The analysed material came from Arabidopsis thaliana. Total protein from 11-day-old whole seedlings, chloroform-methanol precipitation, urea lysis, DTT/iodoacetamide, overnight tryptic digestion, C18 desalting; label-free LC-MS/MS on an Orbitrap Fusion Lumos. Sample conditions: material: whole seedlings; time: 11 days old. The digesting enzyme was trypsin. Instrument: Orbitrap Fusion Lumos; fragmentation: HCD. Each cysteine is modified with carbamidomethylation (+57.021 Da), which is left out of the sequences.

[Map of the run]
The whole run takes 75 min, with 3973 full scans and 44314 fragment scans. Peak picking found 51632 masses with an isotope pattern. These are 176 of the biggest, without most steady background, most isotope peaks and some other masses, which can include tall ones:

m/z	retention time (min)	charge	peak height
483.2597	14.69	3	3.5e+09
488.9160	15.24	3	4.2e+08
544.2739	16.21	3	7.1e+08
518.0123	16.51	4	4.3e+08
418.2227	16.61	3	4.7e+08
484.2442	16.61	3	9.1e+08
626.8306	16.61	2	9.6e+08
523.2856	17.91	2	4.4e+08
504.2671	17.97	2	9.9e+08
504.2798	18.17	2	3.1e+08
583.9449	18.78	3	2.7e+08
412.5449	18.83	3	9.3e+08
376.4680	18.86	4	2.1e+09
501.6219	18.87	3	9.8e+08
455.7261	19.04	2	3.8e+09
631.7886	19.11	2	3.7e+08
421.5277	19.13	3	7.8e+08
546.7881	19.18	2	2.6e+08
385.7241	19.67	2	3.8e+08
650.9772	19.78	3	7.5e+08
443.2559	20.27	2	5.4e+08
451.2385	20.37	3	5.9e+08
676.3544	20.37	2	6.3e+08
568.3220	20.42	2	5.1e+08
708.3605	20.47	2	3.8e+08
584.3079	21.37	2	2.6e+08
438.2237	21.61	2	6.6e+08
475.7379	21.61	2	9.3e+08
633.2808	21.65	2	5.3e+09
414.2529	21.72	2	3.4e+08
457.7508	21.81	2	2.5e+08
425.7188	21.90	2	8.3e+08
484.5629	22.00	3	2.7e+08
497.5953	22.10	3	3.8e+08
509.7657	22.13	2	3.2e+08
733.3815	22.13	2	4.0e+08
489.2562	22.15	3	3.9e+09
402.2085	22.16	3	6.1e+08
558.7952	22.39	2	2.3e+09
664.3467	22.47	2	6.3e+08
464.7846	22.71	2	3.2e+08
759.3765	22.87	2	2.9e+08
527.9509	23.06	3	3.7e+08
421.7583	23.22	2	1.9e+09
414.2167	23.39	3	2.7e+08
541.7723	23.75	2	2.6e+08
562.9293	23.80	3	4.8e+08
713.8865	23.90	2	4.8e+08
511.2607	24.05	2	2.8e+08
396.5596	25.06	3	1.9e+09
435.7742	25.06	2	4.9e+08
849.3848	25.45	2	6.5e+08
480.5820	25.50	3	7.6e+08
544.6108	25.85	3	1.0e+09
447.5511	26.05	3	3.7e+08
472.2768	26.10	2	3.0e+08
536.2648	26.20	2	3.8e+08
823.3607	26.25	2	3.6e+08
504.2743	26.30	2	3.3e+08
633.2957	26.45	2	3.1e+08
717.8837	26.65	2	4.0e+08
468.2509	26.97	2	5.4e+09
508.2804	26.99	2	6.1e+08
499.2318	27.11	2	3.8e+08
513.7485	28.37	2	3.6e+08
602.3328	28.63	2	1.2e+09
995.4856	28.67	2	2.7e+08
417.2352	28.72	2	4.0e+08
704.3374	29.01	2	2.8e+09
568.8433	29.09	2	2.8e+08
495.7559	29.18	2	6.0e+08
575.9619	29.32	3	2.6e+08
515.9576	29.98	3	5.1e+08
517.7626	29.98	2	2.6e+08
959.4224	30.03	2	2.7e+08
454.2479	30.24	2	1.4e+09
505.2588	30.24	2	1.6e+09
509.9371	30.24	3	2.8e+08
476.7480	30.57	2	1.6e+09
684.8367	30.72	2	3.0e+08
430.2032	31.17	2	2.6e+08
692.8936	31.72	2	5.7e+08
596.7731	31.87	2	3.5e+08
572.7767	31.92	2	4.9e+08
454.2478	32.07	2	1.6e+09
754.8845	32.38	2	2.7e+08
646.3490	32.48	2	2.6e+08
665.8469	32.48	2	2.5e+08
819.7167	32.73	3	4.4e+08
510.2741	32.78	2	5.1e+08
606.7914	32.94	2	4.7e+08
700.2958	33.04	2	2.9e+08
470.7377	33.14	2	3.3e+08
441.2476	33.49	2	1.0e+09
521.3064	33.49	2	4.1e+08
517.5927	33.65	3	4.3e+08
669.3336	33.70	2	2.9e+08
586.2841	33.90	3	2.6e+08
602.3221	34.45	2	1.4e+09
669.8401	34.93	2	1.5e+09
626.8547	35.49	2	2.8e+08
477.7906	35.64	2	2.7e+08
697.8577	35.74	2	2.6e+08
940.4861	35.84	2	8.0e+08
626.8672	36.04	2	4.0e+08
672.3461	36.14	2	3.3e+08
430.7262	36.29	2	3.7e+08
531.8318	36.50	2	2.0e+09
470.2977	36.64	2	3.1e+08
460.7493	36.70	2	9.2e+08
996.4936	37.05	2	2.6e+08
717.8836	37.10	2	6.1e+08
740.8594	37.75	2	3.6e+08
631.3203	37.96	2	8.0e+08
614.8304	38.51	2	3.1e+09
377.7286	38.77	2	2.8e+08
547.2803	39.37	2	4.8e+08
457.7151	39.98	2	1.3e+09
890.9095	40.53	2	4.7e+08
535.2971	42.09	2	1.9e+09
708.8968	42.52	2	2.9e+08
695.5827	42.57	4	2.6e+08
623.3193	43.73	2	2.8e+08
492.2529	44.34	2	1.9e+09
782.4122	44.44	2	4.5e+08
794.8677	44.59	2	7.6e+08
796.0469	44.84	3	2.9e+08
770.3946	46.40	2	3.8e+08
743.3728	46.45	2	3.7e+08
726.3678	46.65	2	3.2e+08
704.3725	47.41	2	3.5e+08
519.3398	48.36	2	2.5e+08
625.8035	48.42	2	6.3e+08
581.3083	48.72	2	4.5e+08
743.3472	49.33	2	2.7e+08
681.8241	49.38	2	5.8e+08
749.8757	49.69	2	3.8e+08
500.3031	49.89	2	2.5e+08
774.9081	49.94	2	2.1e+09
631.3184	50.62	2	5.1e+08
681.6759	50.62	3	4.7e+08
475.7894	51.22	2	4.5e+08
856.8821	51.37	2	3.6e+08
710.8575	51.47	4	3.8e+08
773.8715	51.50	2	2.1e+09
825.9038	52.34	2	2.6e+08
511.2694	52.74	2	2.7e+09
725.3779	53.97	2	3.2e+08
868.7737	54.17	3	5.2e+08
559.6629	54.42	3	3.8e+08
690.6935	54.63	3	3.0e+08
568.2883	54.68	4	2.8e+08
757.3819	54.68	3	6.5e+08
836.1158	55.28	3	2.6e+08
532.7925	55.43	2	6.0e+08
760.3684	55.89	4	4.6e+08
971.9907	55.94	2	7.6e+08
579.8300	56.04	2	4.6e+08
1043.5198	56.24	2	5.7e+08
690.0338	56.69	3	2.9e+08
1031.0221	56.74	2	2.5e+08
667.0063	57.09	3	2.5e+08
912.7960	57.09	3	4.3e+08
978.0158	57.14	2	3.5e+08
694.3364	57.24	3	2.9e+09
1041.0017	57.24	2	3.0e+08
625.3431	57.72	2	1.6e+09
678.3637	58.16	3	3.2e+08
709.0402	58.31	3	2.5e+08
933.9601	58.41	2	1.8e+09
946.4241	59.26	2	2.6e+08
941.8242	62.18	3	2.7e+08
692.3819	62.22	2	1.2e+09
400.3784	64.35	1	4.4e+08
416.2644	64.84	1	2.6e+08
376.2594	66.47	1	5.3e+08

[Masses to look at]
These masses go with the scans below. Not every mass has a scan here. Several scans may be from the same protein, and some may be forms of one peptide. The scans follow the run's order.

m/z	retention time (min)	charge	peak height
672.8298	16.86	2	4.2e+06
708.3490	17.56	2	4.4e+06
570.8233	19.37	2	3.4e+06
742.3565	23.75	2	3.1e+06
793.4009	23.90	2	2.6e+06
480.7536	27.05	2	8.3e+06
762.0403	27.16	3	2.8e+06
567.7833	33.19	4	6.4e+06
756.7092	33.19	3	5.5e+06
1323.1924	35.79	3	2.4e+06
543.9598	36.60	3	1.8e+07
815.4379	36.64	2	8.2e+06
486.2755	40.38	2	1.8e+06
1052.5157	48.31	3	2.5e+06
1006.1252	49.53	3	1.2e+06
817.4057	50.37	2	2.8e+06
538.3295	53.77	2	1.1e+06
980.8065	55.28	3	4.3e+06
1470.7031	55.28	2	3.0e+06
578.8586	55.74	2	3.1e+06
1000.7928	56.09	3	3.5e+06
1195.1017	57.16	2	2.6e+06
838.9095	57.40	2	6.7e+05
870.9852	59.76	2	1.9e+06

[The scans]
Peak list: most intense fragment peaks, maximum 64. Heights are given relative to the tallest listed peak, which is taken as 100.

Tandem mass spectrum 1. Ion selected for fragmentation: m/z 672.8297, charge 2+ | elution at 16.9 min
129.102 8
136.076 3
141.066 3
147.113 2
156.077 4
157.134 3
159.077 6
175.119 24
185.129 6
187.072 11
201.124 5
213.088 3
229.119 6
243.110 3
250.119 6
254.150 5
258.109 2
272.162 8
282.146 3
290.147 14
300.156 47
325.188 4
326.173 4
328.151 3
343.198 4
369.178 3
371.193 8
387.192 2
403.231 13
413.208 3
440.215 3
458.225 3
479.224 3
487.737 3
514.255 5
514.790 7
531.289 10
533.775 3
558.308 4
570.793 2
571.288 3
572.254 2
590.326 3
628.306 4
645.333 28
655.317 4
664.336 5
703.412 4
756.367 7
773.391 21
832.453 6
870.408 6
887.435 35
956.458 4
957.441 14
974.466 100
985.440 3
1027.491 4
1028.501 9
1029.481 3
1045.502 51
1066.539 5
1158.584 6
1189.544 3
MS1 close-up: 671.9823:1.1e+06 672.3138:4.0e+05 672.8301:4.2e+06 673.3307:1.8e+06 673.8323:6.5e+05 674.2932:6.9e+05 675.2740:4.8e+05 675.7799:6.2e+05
Assignment: ADLASNQNQLDR, probability 99%
Source protein: 12S seed storage protein CRB (CRB, P15456)
Explained peaks:
int LA-CO 157.134
a(2) 159.077
y(1) 175.119
int LA 185.129
b(2) 187.072
int DL-CO 201.124
int DL 229.119
int NQ 243.110
a(3) 272.162
b(3)-H2O 282.146
y(2) 290.147
b(3) 300.156
a(4) 343.198
b(4) 371.193
y(3) 403.231
b(5)-H2O 440.215
b(5) 458.225
y(8)-NH3^2 479.224
y(8)^2 487.737
y(4) 531.289
y(10)-H2O^2 570.793
y(10)-NH3^2 571.288
y(5)-NH3 628.306
y(5) 645.333
y(6)-NH3 756.367
y(6) 773.391
y(7)-NH3 870.408
y(7) 887.435
y(8)-H2O 956.458
y(8)-NH3 957.441
y(8) 974.466
y(9)-H2O 1027.491
y(9) 1045.502
y(10) 1158.584

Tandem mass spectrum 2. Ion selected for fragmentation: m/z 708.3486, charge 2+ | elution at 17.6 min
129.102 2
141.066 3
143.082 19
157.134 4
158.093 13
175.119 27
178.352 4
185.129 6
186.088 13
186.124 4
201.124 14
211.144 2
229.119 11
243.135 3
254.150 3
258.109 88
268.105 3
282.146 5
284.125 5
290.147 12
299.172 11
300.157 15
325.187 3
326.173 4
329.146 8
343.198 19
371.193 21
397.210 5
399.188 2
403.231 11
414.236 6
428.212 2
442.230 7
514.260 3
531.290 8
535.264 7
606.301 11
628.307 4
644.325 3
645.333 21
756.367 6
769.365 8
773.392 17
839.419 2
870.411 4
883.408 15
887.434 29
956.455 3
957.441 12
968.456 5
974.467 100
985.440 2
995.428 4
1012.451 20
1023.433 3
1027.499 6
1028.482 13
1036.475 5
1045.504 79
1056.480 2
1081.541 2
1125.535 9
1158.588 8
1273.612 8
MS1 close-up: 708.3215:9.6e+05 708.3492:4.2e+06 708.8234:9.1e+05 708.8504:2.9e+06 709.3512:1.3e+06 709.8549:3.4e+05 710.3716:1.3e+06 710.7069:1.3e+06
Relative to scan 1, the neutral mass is about 71.04 Da heavier. Shared peaks include scan 1's y(3), y(4), y(5), y(6), y(7), y(8), y(9) and y(10). Shifted by that mass: that scan's b(2) to 258.109 (b(3) here), b(3) to 371.193 (b(4) here), b(4) to 442.230 (b(5) here).
Assignment: AADLASNQNQLDR, probability 99%
Source protein: 12S seed storage protein CRB (CRB, P15456)
Explained peaks:
b(2) 143.082
int LA-CO 157.134
y(1)-NH3 158.093
y(1) 175.119
int LA 185.129
int DL-CO 201.124
int DL 229.119
b(3) 258.109
y(2) 290.147
int ADL 300.157
a(4) 343.198
b(4) 371.193
y(3) 403.231
a(5) 414.236
b(5) 442.230
y(4)-NH3 514.260
y(4) 531.290
y(5)-NH3 628.307
y(5) 645.333
y(6)-NH3 756.367
y(6) 773.392
y(7)-NH3 870.411
y(7) 887.434
y(8)-H2O 956.455
y(8)-NH3 957.441
y(8) 974.467
y(9)-H2O 1027.499
y(9)-NH3 1028.482
y(9) 1045.504
y(10) 1158.588
y(11) 1273.612

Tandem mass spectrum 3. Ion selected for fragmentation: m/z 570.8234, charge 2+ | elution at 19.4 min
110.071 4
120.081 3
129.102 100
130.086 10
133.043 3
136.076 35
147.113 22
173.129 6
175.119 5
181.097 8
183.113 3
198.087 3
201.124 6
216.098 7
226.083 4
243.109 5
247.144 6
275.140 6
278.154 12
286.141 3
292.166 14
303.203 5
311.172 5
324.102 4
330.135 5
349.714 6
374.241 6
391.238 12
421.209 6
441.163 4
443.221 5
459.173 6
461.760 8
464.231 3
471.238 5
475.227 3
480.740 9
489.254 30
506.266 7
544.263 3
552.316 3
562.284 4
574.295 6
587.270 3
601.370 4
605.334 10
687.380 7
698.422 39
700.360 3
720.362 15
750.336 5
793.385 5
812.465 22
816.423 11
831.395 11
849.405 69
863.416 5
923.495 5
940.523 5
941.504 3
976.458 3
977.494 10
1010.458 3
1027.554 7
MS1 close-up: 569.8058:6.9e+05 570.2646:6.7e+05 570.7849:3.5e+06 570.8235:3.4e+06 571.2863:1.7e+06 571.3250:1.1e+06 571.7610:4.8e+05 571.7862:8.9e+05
Assignment: LSQNPNLAGVK, probability 99%
Source protein: 4-hydroxy-tetrahydrodipicolinate synthase 2, chloroplastic (DHDPS2, Q9FVC8)
Explained peaks:
y(1)-H2O 129.102
y(1)-NH3 130.086
y(1) 147.113
a(2) 173.129
b(2)-H2O 183.113
b(2) 201.124
y(3) 303.203
b(3)-H2O 311.172
y(7)^2 349.714
y(4) 374.241
b(4) 443.221
int PNLAGV 552.316
y(6) 601.370
y(7) 698.422
y(8) 812.465
y(9)-NH3 923.495
y(9) 940.523
y(10) 1027.554
Probably co-isolated: YKEDVDLMK (2+), giving y(2) 278.154, b(2) 292.166, y(3) 391.238, b(3) 421.209, y(4) 506.266, y(5) 605.334, y(6) 720.362, b(6) 750.336, y(7) 849.405, b(7) 863.416, y(8) 977.494

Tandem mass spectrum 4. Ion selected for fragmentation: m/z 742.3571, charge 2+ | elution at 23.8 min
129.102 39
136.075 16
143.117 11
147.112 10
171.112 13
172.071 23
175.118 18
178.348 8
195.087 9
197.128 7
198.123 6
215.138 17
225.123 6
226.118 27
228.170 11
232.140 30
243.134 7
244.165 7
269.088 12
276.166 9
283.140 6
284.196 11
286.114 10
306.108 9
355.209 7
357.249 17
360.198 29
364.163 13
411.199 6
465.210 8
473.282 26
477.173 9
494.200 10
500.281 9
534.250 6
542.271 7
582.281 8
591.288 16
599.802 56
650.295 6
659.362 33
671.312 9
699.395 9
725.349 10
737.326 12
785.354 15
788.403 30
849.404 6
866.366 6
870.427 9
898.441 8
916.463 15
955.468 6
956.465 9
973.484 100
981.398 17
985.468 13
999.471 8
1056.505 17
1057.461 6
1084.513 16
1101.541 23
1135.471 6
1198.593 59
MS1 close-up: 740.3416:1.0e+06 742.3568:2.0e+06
Assignment: GNNPQGQEWLQGR, probability 99%
Source protein: 12S seed storage protein CRB (CRB, P15456)
Explained peaks:
b(2) 172.071
y(1) 175.118
int PQ-CO 198.123
int PQ 226.118
y(2) 232.140
b(3)-NH3 269.088
int PQG 283.140
b(3) 286.114
y(3) 360.198
int PQGQ 411.199
y(4) 473.282
b(5)-NH3 494.200
y(9)-H2O^2 542.271
y(10)-NH3^2 591.288
y(10)^2 599.802
y(5) 659.362
y(6) 788.403
y(7) 916.463
y(8)-H2O 955.468
y(8)-NH3 956.465
y(8) 973.484
y(9)-NH3 1084.513
y(9) 1101.541
y(10) 1198.593

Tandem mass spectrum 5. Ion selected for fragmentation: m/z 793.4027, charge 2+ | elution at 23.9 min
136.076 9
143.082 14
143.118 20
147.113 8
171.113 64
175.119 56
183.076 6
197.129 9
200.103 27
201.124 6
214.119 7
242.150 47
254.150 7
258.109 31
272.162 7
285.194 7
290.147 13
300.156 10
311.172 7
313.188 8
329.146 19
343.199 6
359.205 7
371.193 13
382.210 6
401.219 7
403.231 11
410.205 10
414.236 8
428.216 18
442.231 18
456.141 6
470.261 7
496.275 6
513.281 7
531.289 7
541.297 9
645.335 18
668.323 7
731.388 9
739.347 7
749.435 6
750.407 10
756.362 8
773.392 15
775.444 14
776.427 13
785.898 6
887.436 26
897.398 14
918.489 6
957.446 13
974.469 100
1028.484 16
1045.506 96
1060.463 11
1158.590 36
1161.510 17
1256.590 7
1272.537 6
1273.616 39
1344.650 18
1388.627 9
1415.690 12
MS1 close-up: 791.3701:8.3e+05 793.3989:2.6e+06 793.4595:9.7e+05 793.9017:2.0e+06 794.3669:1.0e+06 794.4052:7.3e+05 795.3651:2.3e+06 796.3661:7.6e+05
Against scan 2, the neutral mass is about 170.11 Da heavier. Shared peaks include that scan's y(4), y(5), y(6), y(7), y(8), y(9), y(10) and y(11). Shifted by that mass: that scan's b(2) to 313.188 (b(4) here), b(3) to 428.216 (b(5) here), b(4) to 541.297 (b(6) here).
Assignment: VAAADLASNQNQLDR, probability 99%
Source protein: 12S seed storage protein CRB (CRB, P15456)
Explained peaks:
int AA 143.082
a(2) 143.118
b(2) 171.113
y(1) 175.119
int AAA 214.119
b(3) 242.150
int LAS-H2O 254.150
int AAD 258.109
int LAS 272.162
a(4) 285.194
y(2) 290.147
int ADL 300.156
b(4) 313.188
int AAAD 329.146
int AADL 371.193
y(3) 403.231
b(5)-H2O 410.205
b(5) 428.216
y(4)-H2O 513.281
y(4) 531.289
b(6) 541.297
y(5) 645.335
y(6)-NH3 756.362
y(6) 773.392
y(7) 887.436
y(8)-NH3 957.446
y(8) 974.469
y(9)-NH3 1028.484
y(9) 1045.506
y(10) 1158.590
y(11)-NH3 1256.590
y(11) 1273.616
y(12) 1344.650
y(13) 1415.690

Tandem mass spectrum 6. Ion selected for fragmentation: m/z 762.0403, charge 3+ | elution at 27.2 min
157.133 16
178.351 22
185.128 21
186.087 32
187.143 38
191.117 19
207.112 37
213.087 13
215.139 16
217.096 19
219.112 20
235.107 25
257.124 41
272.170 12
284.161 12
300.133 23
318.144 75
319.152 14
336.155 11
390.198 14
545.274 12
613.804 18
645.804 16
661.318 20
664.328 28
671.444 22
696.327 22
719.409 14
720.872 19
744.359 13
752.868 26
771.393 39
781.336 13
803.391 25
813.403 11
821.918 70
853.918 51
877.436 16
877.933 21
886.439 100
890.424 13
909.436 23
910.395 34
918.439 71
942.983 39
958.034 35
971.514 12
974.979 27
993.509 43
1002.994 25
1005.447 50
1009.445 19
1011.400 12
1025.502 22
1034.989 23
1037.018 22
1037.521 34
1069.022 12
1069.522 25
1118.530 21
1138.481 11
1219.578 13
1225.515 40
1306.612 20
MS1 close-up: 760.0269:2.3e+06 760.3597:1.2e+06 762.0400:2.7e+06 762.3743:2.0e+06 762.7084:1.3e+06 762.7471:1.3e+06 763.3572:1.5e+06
Assignment: FSTIETTLTHSSPM(ox)SYGRPR, probability 99%
Source protein: 12S seed storage protein CRB (CRB, P15456)
Explained peaks:
a(2) 207.112
b(2)-H2O 217.096
b(2) 235.107
y(2) 272.170
b(3)-H2O 318.144
b(3) 336.155
y(11)-CH4SO^2 613.804
y(11)^2 645.804
b(6)-H2O 661.318
y(12)-CH4SO^2 664.328
y(12)^2 696.327
y(13)-CH4SO^2 720.872
y(13)-NH3^2 744.359
y(13)^2 752.868
y(14)-CH4SO^2 771.393
y(14)^2 803.391
y(15)-CH4SO^2 821.918
y(15)^2 853.918
y(16)-CH4SO^2 886.439
y(16)-H2O^2 909.436
y(16)^2 918.439
y(17)-CH4SO^2 942.983
y(17)^2 974.979
y(18)-CH4SO^2 993.509
y(18)^2 1025.502
y(19)-CH4SO^2 1037.018
y(19)-CH4SO^2 13C 1037.521
y(19)^2 1069.022
y(19)^2 13C 1069.522

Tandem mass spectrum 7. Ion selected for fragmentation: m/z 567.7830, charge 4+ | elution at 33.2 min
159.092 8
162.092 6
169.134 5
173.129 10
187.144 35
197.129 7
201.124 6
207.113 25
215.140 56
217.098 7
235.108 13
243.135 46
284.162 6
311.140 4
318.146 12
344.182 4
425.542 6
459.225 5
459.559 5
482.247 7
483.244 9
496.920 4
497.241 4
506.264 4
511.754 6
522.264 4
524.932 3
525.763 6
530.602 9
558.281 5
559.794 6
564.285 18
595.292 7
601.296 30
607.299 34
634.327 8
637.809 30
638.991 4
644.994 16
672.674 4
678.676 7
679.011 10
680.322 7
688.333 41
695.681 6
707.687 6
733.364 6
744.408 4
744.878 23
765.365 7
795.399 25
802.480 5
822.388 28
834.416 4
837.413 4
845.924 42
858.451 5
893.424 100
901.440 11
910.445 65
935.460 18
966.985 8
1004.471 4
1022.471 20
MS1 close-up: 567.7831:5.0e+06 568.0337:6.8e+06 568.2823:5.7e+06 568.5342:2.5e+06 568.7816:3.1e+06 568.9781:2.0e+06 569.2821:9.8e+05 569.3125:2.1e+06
Compared with scan 6, this peptide measures about 16.00 Da lighter. Recurring here: that scan's b(2). Moved by the same mass, divided by the ion's charge: that scan's y(11)^2 to 637.809, y(12)^2 to 688.333, y(13)^2 to 744.878, y(14)^2 to 795.399, y(15)^2 to 845.924.
Assignment: FSTIETTLTHSSPMSYGRPR, probability 99%
Source protein: 12S seed storage protein CRB (CRB, P15456)
Explained peaks:
int TI-CO 187.144
int TI-H2O 197.129
a(2) 207.113
int TI 215.140
b(2)-H2O 217.098
b(2) 235.108
b(3)-H2O 318.146
int TIE 344.182
y(11)^3 425.542
y(12)^3 459.225
y(12)^3 13C 459.559
y(8)^2 482.247
y(13)^3 496.920
y(9)^2 525.763
y(14)^3 530.602
y(15)^3 564.285
y(16)^3 607.299
y(11)^2 637.809
y(17)^3 644.994
y(18)^3 678.676
y(18)^3 13C 679.011
y(12)^2 688.333
y(19)^3 707.687
y(13)^2 744.878
y(14)^2 795.399
y(15)-NH3^2 837.413
y(15)^2 845.924
y(16)-H2O^2 901.440
y(16)^2 910.445
y(17)^2 966.985
Probably co-isolated: LEAGMQDMLK (2+), giving b(2) 243.135, y(4) 506.264, y(5) 634.327, y(6) 765.365, y(7) 822.388, y(8) 893.424, y(9) 1022.471

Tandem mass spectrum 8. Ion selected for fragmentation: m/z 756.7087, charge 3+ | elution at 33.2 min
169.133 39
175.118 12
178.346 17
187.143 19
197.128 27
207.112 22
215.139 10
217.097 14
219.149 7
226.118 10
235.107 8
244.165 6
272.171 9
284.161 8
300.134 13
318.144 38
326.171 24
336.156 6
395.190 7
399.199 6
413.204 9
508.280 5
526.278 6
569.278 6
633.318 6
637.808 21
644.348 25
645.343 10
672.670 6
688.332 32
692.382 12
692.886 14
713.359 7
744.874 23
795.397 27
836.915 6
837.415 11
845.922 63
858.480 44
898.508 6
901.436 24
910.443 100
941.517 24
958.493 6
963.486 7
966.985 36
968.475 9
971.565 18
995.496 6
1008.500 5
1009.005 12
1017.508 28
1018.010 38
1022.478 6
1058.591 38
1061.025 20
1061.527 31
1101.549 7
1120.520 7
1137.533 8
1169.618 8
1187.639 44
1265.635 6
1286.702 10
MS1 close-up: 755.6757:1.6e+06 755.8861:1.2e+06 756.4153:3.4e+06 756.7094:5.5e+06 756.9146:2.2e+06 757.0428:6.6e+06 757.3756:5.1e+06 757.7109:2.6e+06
Same neutral mass as scan 7, in a different charge state and at about the same time. The peaks in common include that scan's b(2), y(11)^2, y(12)^2, y(13)^2, y(14)^2, y(15)^2, y(16)^2 and y(17)^2.
Assignment: FSTIETTLTHSSPMSYGRPR, probability 99%
Source protein: 12S seed storage protein CRB (CRB, P15456)
Explained peaks:
y(1) 175.118
int TI-CO 187.143
int TI-H2O 197.128
a(2) 207.112
int TI 215.139
b(2)-H2O 217.097
b(2) 235.107
y(2) 272.171
b(3)-H2O 318.144
b(3) 336.156
y(10)^2 569.278
y(11)^2 637.808
y(12)^2 688.332
y(13)^2 744.874
y(14)^2 795.397
y(15)-H2O^2 836.915
y(15)-NH3^2 837.415
y(15)^2 845.922
y(16)-H2O^2 901.436
y(16)^2 910.443
y(8) 963.486
y(17)^2 966.985
y(18)-H2O^2 1008.500
y(18)-NH3^2 1009.005
y(18)^2 1017.508
y(18)^2 13C 1018.010
y(19)^2 1061.025
y(19)^2 13C 1061.527
y(10)-NH3 1120.520

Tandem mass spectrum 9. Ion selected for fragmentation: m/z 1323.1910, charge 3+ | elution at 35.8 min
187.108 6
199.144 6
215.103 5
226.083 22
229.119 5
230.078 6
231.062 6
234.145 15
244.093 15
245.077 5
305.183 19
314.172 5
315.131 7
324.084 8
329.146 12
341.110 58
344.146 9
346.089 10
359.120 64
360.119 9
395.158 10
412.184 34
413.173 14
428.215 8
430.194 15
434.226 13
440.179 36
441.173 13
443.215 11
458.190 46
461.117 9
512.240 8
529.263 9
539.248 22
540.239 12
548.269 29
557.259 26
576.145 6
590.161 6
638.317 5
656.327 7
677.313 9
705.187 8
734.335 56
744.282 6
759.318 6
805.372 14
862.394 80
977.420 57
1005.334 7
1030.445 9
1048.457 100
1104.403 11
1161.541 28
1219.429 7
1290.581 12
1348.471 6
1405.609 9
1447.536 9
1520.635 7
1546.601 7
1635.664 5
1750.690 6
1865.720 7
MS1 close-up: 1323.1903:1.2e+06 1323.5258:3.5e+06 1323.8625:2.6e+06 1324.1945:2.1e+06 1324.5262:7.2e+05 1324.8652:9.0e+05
Assignment: ENDVVVEDVKDGDEDDDDVDDDDDEIADGAGENEASK, probability 99%
Source protein: Nascent polypeptide-associated complex subunit alpha-like protein 4 (At4g10480, Q9SZY1)
Explained peaks:
int DV-CO 187.108
int VV 199.144
int DV 215.103
b(2)-H2O 226.083
int VE 229.119
int ND 230.078
int DD 231.062
y(2) 234.145
b(2) 244.093
int ED 245.077
y(3) 305.183
int DVV 314.172
int NEA 315.131
int NDV 329.146
b(3)-H2O 341.110
int VED 344.146
int DDD 346.089
b(3) 359.120
int NDVV 428.215
a(4) 430.194
y(4) 434.226
b(4)-H2O 440.179
int VVED 443.215
b(4) 458.190
int DDDD 461.117
a(5) 529.263
b(5)-H2O 539.248
y(5) 548.269
b(5) 557.259
b(6)-H2O 638.317
b(6) 656.327
y(6) 677.313
y(7) 734.335
y(8) 805.372
y(9) 862.394
y(10) 977.420
y(11)-H2O 1030.445
y(11) 1048.457
y(12) 1161.541
y(13) 1290.581
y(14) 1405.609
y(15) 1520.635
y(16) 1635.664
y(17) 1750.690
y(18) 1865.720

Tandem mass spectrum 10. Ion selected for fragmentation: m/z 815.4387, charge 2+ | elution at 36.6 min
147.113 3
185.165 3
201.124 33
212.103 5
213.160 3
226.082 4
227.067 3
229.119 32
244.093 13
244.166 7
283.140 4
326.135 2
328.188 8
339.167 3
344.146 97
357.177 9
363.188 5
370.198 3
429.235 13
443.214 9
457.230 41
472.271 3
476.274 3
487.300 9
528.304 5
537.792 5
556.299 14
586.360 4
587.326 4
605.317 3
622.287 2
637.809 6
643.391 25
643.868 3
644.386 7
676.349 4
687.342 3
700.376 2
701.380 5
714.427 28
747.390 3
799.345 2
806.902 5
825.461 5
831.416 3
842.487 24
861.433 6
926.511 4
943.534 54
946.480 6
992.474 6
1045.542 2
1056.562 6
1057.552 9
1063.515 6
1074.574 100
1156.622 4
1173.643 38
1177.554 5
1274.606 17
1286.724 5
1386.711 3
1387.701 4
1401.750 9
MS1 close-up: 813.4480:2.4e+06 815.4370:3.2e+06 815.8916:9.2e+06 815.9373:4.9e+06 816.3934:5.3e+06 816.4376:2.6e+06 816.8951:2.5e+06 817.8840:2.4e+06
Assignment: DIDLVMTQAGVSRPK, probability 99%
Source protein: Nascent polypeptide-associated complex subunit alpha-like protein 4 (At4g10480, Q9SZY1)
Explained peaks:
y(1) 147.113
int LV-CO 185.165
a(2) 201.124
int LV 213.160
b(2) 229.119
y(2) 244.166
b(3)-H2O 326.135
int DLV 328.188
b(3) 344.146
a(4) 429.235
b(4) 457.230
y(9)^2 472.271
y(4) 487.300
a(5) 528.304
y(10)^2 537.792
b(5) 556.299
y(11)^2 587.326
y(6) 643.391
y(12)^2 643.868
b(6) 687.342
y(13)^2 701.380
y(7) 714.427
y(8)-NH3 825.461
y(8) 842.487
y(9)-NH3 926.511
y(9) 943.534
y(10)-H2O 1056.562
y(10)-NH3 1057.552
y(10) 1074.574
y(11)-NH3 1156.622
y(11) 1173.643
y(12) 1286.724
b(13) 1386.711
y(13) 1401.750
Probably co-isolated: QDLPNAMNAAEITDK (2+), giving b(2) 244.093, b(3) 357.177, y(3) 363.188, y(4) 476.274, y(5) 605.317, y(6) 676.349, y(7) 747.390, y(8) 861.433, y(9) 992.474, y(10) 1063.515, y(11) 1177.554, y(12) 1274.606, y(13) 1387.701

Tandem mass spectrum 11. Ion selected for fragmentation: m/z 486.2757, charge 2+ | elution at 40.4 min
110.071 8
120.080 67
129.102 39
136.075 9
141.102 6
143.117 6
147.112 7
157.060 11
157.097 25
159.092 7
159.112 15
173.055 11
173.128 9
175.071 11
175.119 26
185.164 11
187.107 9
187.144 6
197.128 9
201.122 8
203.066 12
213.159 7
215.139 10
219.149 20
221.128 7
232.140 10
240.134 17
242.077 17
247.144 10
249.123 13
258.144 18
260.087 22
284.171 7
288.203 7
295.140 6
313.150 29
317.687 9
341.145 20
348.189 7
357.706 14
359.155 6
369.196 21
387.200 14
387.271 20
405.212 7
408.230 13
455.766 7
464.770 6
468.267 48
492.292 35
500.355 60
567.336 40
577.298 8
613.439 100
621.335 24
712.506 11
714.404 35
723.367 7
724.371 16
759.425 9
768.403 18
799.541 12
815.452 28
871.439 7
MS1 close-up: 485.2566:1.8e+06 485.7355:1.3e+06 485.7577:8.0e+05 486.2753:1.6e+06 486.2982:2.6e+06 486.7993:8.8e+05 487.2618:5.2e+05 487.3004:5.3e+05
Assignment: (carb)-LTFVVHGR, probability 85%
Source protein: 12S seed storage protein CRB (CRB, P15456)
Explained peaks:
immonium H 110.071
immonium F 120.080
a(1) 129.102
b(1) 157.097
y(1) 175.119
y(2) 232.140
b(2)-H2O 240.134
b(2) 258.144
y(5)^2 284.171
int TFV 348.189
y(6)^2 357.706
y(3) 369.196
b(3)-H2O 387.200
b(3) 405.212
y(7)^2 408.230
y(4) 468.267
y(5) 567.336
y(6) 714.404
y(7) 815.452

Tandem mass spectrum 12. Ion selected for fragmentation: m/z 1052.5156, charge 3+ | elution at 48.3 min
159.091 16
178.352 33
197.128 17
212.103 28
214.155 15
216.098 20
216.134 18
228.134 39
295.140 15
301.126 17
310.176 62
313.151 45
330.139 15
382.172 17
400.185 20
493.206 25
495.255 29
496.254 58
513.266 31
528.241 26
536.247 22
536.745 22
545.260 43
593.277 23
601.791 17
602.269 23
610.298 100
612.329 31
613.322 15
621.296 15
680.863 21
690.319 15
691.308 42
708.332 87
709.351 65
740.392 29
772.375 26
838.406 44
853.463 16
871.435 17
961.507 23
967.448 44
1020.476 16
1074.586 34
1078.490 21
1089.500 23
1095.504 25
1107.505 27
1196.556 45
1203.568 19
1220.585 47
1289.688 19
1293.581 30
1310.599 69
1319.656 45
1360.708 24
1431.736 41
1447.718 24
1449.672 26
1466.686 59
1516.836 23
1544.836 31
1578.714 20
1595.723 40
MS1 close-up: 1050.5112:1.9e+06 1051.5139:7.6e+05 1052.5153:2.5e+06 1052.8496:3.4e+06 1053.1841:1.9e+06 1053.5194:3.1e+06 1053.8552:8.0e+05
Assignment: SKSNQYPNTSLVQIEGVNTQEEVNWYK, probability 99%
Source protein: Large ribosomal subunit protein eL33x (RPL35AD, P51422) (or a close relative)
Explained peaks:
immonium W 159.091
int PN 212.103
int NT 216.098
b(2) 216.134
int VQ 228.134
int PNT-H2O 295.140
int NW 301.126
y(2) 310.176
int PNT 313.151
int SNQ 330.139
b(4)-NH3 400.185
int SNQY 493.206
y(3) 496.254
int PNTSL 513.266
b(5)-NH3 528.241
b(5) 545.260
y(4)-NH3 593.277
b(11)-H2O^2 601.791
y(4) 610.298
int PNTSLV 612.329
b(6)-H2O 690.319
b(6)-NH3 691.308
b(6) 708.332
y(6) 838.406
y(7) 967.448
b(9) 1020.476
y(8)-NH3 1078.490
b(10)-H2O 1089.500
y(8) 1095.504
b(10) 1107.505
y(9) 1196.556
b(11)-NH3 1203.568
b(11) 1220.585
y(10)-NH3 1293.581
y(10) 1310.599
b(12) 1319.656
b(13) 1447.718
y(12)-NH3 1449.672
y(12) 1466.686
y(13)-NH3 1578.714
y(13) 1595.723

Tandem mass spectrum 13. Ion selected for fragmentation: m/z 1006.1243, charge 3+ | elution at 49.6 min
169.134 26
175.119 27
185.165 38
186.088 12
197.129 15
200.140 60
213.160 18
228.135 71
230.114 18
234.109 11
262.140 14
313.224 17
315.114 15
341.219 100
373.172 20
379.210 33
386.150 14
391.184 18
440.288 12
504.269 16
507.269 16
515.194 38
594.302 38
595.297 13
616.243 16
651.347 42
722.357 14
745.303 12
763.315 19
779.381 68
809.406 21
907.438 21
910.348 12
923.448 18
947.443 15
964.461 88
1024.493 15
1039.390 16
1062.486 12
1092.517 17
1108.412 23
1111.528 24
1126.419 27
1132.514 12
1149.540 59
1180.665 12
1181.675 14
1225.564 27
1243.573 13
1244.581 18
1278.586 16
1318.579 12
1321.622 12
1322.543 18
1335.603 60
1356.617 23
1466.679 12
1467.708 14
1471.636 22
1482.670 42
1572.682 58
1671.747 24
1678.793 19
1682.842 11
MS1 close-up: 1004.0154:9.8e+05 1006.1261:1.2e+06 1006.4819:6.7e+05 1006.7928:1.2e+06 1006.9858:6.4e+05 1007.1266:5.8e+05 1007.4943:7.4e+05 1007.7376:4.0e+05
Assignment: VIPGCAETFM(ox)ESPVFGEGQGQGQSQGFR, probability 98%
Source protein: 12S seed storage protein CRB (CRB, P15456)
Explained peaks:
y(1) 175.119
a(2) 185.165
b(2) 213.160
int PGC 315.114
y(3) 379.210
int PGCA 386.150
y(4) 507.269
int PGCAE 515.194
y(5) 594.302
int PGCAET 616.243
y(6) 722.357
y(7) 779.381
y(8) 907.438
y(9) 964.461
y(10) 1092.517
y(11)-NH3 1132.514
y(11) 1149.540
y(12) 1278.586
y(13)-NH3 1318.579
y(13) 1335.603
y(14) 1482.670
y(16) 1678.793

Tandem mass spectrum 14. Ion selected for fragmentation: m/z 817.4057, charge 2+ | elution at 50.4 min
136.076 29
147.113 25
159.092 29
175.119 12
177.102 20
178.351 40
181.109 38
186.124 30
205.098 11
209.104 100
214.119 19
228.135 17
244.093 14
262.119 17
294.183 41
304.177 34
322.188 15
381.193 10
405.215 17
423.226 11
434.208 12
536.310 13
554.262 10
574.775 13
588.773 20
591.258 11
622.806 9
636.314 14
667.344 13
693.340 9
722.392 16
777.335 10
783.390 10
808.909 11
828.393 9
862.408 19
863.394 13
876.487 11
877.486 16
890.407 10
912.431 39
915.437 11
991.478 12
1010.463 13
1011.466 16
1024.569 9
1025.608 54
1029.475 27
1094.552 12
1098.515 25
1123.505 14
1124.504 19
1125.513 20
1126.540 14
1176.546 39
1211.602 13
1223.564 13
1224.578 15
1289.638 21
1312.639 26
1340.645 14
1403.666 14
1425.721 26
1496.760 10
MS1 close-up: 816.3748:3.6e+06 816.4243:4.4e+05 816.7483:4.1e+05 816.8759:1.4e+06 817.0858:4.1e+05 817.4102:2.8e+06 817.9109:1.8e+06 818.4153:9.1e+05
Assignment: HAIGEQFEWIEFK, probability 99%
Source protein: 12S seed storage protein CRB (CRB, P15456)
Explained peaks:
y(1) 147.113
immonium W 159.092
a(2) 181.109
b(2) 209.104
y(2) 294.183
b(3)-H2O 304.177
b(3) 322.188
y(3)-H2O 405.215
y(3) 423.226
y(4) 536.310
int QFEW 591.258
b(6) 636.314
y(5) 722.392
b(7) 783.390
parent-NH3^2 808.909
b(8) 912.431
b(9) 1098.515
y(8) 1126.540
b(10) 1211.602
y(10) 1312.639
b(11) 1340.645
y(11) 1425.721
y(12) 1496.760

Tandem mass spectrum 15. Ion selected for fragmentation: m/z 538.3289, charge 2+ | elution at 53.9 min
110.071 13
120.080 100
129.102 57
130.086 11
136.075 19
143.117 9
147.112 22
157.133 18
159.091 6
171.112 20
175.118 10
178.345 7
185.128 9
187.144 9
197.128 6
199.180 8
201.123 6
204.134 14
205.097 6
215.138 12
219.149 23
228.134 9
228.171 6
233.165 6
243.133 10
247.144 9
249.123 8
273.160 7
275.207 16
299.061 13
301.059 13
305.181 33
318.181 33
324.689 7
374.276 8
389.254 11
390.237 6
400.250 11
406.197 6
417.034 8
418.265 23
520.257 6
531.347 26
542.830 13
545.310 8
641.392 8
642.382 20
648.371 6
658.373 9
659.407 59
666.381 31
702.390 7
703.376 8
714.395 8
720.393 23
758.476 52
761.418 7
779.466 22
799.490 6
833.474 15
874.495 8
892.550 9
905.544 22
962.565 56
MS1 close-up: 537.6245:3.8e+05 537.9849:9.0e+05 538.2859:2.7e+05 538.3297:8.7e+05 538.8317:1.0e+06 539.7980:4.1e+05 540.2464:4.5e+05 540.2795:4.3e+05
Assignment: LGFVQILTGK, probability 99%
Source protein: Peroxidase 1 (PER1, P0DI10)
Explained peaks:
immonium F 120.080
y(1)-H2O 129.102
y(1)-NH3 130.086
a(2) 143.117
y(1) 147.112
b(2) 171.112
int LT-CO 187.144
int LT-H2O 197.128
y(2) 204.134
int GF 205.097
int LT 215.138
int FV-CO 219.149
int VQ 228.134
int FV 247.144
y(3) 305.181
b(3) 318.181
y(4)-H2O 400.250
y(4) 418.265
y(5) 531.347
b(5) 545.310
y(6)-H2O 641.392
y(6)-NH3 642.382
y(6) 659.407
y(7) 758.476
y(8) 905.544
y(9) 962.565

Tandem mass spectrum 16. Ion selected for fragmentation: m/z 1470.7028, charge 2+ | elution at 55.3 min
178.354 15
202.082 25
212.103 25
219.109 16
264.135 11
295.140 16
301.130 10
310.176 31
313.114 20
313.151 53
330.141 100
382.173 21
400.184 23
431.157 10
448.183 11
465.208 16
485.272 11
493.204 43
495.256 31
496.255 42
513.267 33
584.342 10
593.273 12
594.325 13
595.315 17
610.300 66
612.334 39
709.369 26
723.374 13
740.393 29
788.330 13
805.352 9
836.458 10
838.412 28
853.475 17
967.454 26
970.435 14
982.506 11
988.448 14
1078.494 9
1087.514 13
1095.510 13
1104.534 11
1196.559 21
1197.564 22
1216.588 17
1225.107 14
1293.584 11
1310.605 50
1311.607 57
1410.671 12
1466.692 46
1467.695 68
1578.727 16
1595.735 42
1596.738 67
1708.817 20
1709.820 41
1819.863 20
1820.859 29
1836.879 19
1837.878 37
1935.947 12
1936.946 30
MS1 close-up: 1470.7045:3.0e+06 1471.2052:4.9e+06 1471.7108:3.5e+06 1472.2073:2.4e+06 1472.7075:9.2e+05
Relative to scan 12, this peptide measures about 215.13 Da lighter. Recurring here: that scan's y(4), y(6), y(7), y(8), y(9), y(10), y(12) and y(13). Shifted by that mass: that scan's b(6) to 493.204 (b(4) here), b(9) to 805.352 (b(7) here), b(12) to 1104.534 (b(10) here).
Assignment: SNQYPNTSLVQIEGVNTQEEVNWYK, probability 99%
Source protein: Large ribosomal subunit protein eL33x (RPL35AD, P51422) (or a close relative)
Explained peaks:
b(2) 202.082
int PN 212.103
int PNT-H2O 295.140
int NW 301.130
y(2) 310.176
b(3)-NH3 313.114
int PNT 313.151
b(3) 330.141
int PNTS 400.184
a(4) 465.208
b(4) 493.204
y(3) 496.255
int PNTSL 513.267
y(4)-NH3 593.273
y(4) 610.300
int PNTSLV 612.334
y(5) 709.369
b(7) 805.352
y(6) 838.412
y(7) 967.454
y(8)-NH3 1078.494
b(10)-NH3 1087.514
y(8) 1095.510
b(10) 1104.534
y(9) 1196.559
y(9) 13C 1197.564
y(10)-NH3 1293.584
y(10) 1310.605
y(10) 13C 1311.607
y(12) 1466.692
y(12) 13C 1467.695
y(13) 1595.735
y(13) 13C 1596.738
y(14) 1708.817
y(14) 13C 1709.820
y(15)-NH3 1819.863
y(15)-NH3 13C 1820.859
y(15) 1836.879
y(15) 13C 1837.878
y(16) 1935.947

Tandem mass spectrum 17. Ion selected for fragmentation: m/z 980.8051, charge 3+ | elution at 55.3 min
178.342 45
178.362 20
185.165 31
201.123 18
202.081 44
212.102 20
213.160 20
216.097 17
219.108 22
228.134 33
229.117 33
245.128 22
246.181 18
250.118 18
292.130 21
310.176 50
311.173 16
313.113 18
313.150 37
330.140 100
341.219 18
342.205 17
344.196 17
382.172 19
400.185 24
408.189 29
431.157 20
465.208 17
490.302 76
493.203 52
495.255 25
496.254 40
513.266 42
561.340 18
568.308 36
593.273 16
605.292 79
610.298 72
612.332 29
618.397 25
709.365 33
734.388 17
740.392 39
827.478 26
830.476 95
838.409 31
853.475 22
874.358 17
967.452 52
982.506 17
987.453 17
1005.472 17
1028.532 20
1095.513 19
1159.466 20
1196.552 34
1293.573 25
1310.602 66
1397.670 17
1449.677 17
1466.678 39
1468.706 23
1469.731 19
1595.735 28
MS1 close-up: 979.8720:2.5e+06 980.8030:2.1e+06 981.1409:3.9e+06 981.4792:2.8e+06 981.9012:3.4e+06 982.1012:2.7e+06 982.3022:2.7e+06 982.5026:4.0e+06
Same neutral mass as scan 16, at another charge and at about the same time. Shared peaks include scan 16's y(5), y(6), y(7), y(8), y(9), y(10), y(12) and y(13).
Assignment: SNQYPNTSLVQIEGVNTQEEVNWYK, probability 99%
Source protein: Large ribosomal subunit protein eL33x (RPL35AD, P51422) (or a close relative)
Explained peaks:
b(2) 202.081
y(2) 310.176
b(3)-NH3 313.113
int PNT 313.150
b(3) 330.140
int LVQ 341.219
int PNTS 400.185
a(4) 465.208
b(4) 493.203
y(3) 496.254
int PNTSL 513.266
y(4)-NH3 593.273
y(4) 610.298
int PNTSLV 612.332
y(5) 709.365
y(6) 838.409
y(7) 967.452
b(9)-H2O 987.453
b(9) 1005.472
y(8) 1095.513
y(9) 1196.552
y(10)-NH3 1293.573
y(10) 1310.602
y(12) 1466.678
y(13) 1595.735

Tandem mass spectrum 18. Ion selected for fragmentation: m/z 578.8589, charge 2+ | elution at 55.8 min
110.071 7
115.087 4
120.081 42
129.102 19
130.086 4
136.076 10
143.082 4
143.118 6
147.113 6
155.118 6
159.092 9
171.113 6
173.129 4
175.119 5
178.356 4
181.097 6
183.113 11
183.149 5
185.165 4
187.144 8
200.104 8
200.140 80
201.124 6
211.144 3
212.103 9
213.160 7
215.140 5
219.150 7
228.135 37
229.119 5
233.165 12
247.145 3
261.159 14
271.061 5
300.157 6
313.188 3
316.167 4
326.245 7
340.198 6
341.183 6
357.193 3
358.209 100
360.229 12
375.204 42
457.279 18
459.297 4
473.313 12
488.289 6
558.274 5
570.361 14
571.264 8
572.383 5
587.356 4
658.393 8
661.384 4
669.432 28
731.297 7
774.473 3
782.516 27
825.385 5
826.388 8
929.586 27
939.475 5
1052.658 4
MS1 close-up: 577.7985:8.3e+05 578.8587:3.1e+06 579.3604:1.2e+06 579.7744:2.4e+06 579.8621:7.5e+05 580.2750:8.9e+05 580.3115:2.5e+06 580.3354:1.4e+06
Assignment: NLFIVLVPNK, probability 99%
Source protein: Translation initiation factor IF3-4, chloroplastic (IF3-4, Q94B52)
Explained peaks:
immonium F 120.081
y(1)-H2O 129.102
y(1)-NH3 130.086
y(1) 147.113
int IV-CO 185.165
a(2) 200.140
int PN 212.103
int IV 213.160
b(2) 228.135
y(2) 261.159
int IVL 326.245
y(3)-H2O 340.198
y(3)-NH3 341.183
b(3)-H2O 357.193
y(3) 358.209
int FIV 360.229
b(3) 375.204
y(4) 457.279
int LFIV 473.313
b(4) 488.289
y(5) 570.361
b(5) 587.356
y(6) 669.432
y(7) 782.516
y(8) 929.586

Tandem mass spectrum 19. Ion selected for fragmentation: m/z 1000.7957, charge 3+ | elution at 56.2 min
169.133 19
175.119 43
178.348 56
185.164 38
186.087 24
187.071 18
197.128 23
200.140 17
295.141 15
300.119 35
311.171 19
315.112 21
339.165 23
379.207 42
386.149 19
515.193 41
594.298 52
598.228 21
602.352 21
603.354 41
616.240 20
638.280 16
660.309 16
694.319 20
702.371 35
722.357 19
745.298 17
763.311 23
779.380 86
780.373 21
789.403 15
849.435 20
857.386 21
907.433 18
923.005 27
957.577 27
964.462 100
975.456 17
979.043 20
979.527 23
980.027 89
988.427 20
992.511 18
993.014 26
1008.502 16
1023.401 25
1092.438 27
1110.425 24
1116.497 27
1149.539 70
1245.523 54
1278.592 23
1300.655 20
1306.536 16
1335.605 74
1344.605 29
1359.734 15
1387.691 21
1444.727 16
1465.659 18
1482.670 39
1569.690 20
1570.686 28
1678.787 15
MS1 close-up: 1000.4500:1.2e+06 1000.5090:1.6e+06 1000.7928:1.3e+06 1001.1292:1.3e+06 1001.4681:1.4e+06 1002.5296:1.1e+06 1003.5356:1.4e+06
Compared with scan 13, the neutral mass is about 15.99 Da lighter. Shared peaks include scan 13's y(7), y(8), y(9), y(11), y(12), y(13), y(14) and y(16).
Assignment: VIPGCAETFMESPVFGEGQGQGQSQGFR, probability 90%
Source protein: 12S seed storage protein CRB (CRB, P15456)
Explained peaks:
y(1) 175.119
a(2) 185.164
int PGC 315.112
y(3) 379.207
int PGCA 386.149
int PGCAE 515.193
y(5) 594.298
int PGCAET 616.240
y(6) 722.357
y(7) 779.380
y(8) 907.433
y(9) 964.462
b(9) 975.456
y(11) 1149.539
y(12) 1278.592
y(13) 1335.605
y(14)-NH3 1465.659
y(14) 1482.670
y(16) 1678.787

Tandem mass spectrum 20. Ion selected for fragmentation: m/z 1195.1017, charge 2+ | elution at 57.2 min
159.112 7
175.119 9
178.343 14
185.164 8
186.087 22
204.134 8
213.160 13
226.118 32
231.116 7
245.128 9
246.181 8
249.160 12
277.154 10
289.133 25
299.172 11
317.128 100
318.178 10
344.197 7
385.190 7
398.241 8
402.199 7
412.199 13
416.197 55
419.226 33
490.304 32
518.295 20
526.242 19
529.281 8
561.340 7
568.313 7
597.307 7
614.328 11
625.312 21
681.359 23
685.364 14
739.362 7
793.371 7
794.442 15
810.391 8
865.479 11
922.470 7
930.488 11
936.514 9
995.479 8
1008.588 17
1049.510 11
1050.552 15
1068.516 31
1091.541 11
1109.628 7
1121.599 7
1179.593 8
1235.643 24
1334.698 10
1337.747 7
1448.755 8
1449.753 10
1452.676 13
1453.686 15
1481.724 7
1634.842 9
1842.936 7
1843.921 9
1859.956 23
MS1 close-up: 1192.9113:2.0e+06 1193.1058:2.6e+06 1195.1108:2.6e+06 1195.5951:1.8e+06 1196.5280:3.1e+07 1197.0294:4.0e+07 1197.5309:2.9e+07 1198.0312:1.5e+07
Assignment: NAMVLPQWNVNANAALYVTNGK at M+1, probability 75%; or NAMVLPQ(deam)WNVNANAALYVTNGK, probability 10%
Either deamidation, or the instrument picked a heavier isotope.
Source protein: 12S seed storage protein CRB (CRB, P15456)
Explained peaks for the leading candidate:
int VL-CO 185.164
b(2) 186.087
y(2) 204.134
int VL 213.160
int PQ 226.118
int MV 231.116
int LY-CO 249.160
int LY 277.154
a(3) 289.133
b(3) 317.128
y(3) 318.178
y(4)-NH3 402.199
int PQW 412.199
b(4) 416.197
y(4) 419.226
y(5) 518.295
int PQWN 526.242
b(5) 529.281
int PQWNV 625.312
y(6) 681.359
y(7) 794.442
y(8) 865.479
b(8)-H2O 922.470
y(17)^2 930.488
y(9) 936.514
y(10) 1050.552
y(11) 1121.599
y(12) 1235.643
y(13) 1334.698
y(14) 1448.755
y(14) 13C 1449.753
y(15) 1634.842
y(17)-NH3 1842.936
y(17) 1859.956

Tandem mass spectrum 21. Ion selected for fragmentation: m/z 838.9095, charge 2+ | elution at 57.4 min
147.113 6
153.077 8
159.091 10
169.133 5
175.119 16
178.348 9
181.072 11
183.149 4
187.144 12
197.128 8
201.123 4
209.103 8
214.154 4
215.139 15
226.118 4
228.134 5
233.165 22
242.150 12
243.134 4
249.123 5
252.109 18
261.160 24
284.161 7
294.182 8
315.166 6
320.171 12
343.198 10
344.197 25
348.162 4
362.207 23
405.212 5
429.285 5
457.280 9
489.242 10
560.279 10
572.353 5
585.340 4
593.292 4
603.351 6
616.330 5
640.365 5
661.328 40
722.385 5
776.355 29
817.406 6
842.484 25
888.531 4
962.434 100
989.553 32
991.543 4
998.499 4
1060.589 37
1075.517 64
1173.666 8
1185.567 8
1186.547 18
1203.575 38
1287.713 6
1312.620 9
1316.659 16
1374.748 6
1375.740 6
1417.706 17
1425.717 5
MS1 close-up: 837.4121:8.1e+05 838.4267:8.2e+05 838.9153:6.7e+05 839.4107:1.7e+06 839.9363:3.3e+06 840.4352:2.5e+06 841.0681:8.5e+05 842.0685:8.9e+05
Assignment: (carb)-HAIGEQFEWIEFK, probability 40%
Source protein: 12S seed storage protein CRB (CRB, P15456), if the peptide is right
Explained peaks:
y(1) 147.113
a(1) 153.077
immonium W 159.091
b(1) 181.072
b(2) 252.109
y(2) 294.182
y(3)-H2O 405.212
y(5) 722.385
y(7) 998.499
y(10) 1312.620

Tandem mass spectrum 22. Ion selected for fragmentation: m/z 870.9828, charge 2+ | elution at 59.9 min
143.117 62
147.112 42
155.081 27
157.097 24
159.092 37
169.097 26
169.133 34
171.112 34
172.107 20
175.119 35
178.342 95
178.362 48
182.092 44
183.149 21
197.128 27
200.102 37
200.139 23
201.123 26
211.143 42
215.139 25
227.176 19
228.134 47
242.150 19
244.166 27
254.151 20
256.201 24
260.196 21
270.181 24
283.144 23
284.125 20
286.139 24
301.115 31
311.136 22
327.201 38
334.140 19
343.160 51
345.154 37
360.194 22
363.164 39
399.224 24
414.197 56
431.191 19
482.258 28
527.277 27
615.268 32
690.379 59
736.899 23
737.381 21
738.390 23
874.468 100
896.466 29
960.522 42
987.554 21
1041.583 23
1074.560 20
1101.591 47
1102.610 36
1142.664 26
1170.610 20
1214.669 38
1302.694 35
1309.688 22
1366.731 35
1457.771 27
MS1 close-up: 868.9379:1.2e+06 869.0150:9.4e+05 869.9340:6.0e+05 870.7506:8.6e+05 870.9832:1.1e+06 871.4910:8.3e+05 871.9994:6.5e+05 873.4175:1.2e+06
Assignment: LNDALLNLPSPFADIK, probability 99%
Source protein: Peroxidase 1 (PER1, P0DI10)
Explained peaks:
y(1) 147.112
a(2) 200.139
b(2) 228.134
y(2) 260.196
int NDA 301.115
int FAD 334.140
b(3) 343.160
b(4) 414.197
int PFAD 431.191
b(5) 527.277
y(6) 690.379
b(7)-NH3 737.381
y(8) 874.468
y(9) 987.554
y(10) 1101.591
y(11) 1214.669
b(13) 1366.731

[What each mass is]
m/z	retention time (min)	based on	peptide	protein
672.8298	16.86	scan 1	ADLASNQNQLDR	CRB
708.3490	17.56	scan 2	AADLASNQNQLDR	CRB
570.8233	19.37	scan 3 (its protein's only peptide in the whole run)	LSQNPNLAGVK	DHDPS2 (rests on one peptide)
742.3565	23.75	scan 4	GNNPQGQEWLQGR	CRB
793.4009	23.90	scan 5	VAAADLASNQNQLDR	CRB
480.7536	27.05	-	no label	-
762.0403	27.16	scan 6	FSTIETTLTHSSPM(ox)SYGRPR	CRB
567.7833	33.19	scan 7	FSTIETTLTHSSPMSYGRPR	CRB
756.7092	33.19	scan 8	FSTIETTLTHSSPMSYGRPR	CRB
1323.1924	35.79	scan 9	ENDVVVEDVKDGDEDDDDVDDDDDEIADGAGENEASK	At4g10480
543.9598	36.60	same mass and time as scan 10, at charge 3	DIDLVMTQAGVSRPK	At4g10480
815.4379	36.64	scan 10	DIDLVMTQAGVSRPK	At4g10480
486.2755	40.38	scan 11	(carb)-LTFVVHGR	CRB
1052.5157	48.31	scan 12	SKSNQYPNTSLVQIEGVNTQEEVNWYK	RPL35AD (or a close relative)
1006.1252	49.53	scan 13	VIPGCAETFM(ox)ESPVFGEGQGQGQSQGFR	CRB
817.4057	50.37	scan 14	HAIGEQFEWIEFK	CRB
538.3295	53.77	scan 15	LGFVQILTGK	PER1
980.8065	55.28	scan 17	SNQYPNTSLVQIEGVNTQEEVNWYK	RPL35AD (or a close relative)
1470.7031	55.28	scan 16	SNQYPNTSLVQIEGVNTQEEVNWYK	RPL35AD (or a close relative)
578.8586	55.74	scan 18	NLFIVLVPNK	IF3-4
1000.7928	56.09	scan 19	VIPGCAETFMESPVFGEGQGQGQSQGFR	CRB
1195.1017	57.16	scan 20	NAMVLPQWNVNANAALYVTNGK at M+1 (uncertain)	CRB
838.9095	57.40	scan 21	(carb)-HAIGEQFEWIEFK (only a guess)	CRB, if the peptide is right
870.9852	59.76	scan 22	LNDALLNLPSPFADIK	PER1

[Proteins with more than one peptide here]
- Scans 1, 2, 4, 5, 6, 7, 8, 11, 13, 14, 19 and 20: 9 peptides of 12S seed storage protein CRB (CRB, P15456). These scans cover residues 89-96, 102-129, 165-179, 188-200, 326-347, 382-394 and 435-454 of its 455 residues. Scan 21 may belong here too.
- Scans 9 and 10: 2 peptides of Nascent polypeptide-associated complex subunit alpha-like protein 4 (At4g10480, Q9SZY1). These scans cover residues 27-63 and 177-191 of its 212 residues.
- Scans 12, 16 and 17: 2 peptides of Large ribosomal subunit protein eL33x (RPL35AD, P51422). These scans cover residues 23-49 of its 111 residues. Each could also come from a close relative.
- Scans 15 and 22: 2 peptides of Peroxidase 1 (PER1, P0DI10). These scans cover residues 153-168 and 304-313 of its 325 residues.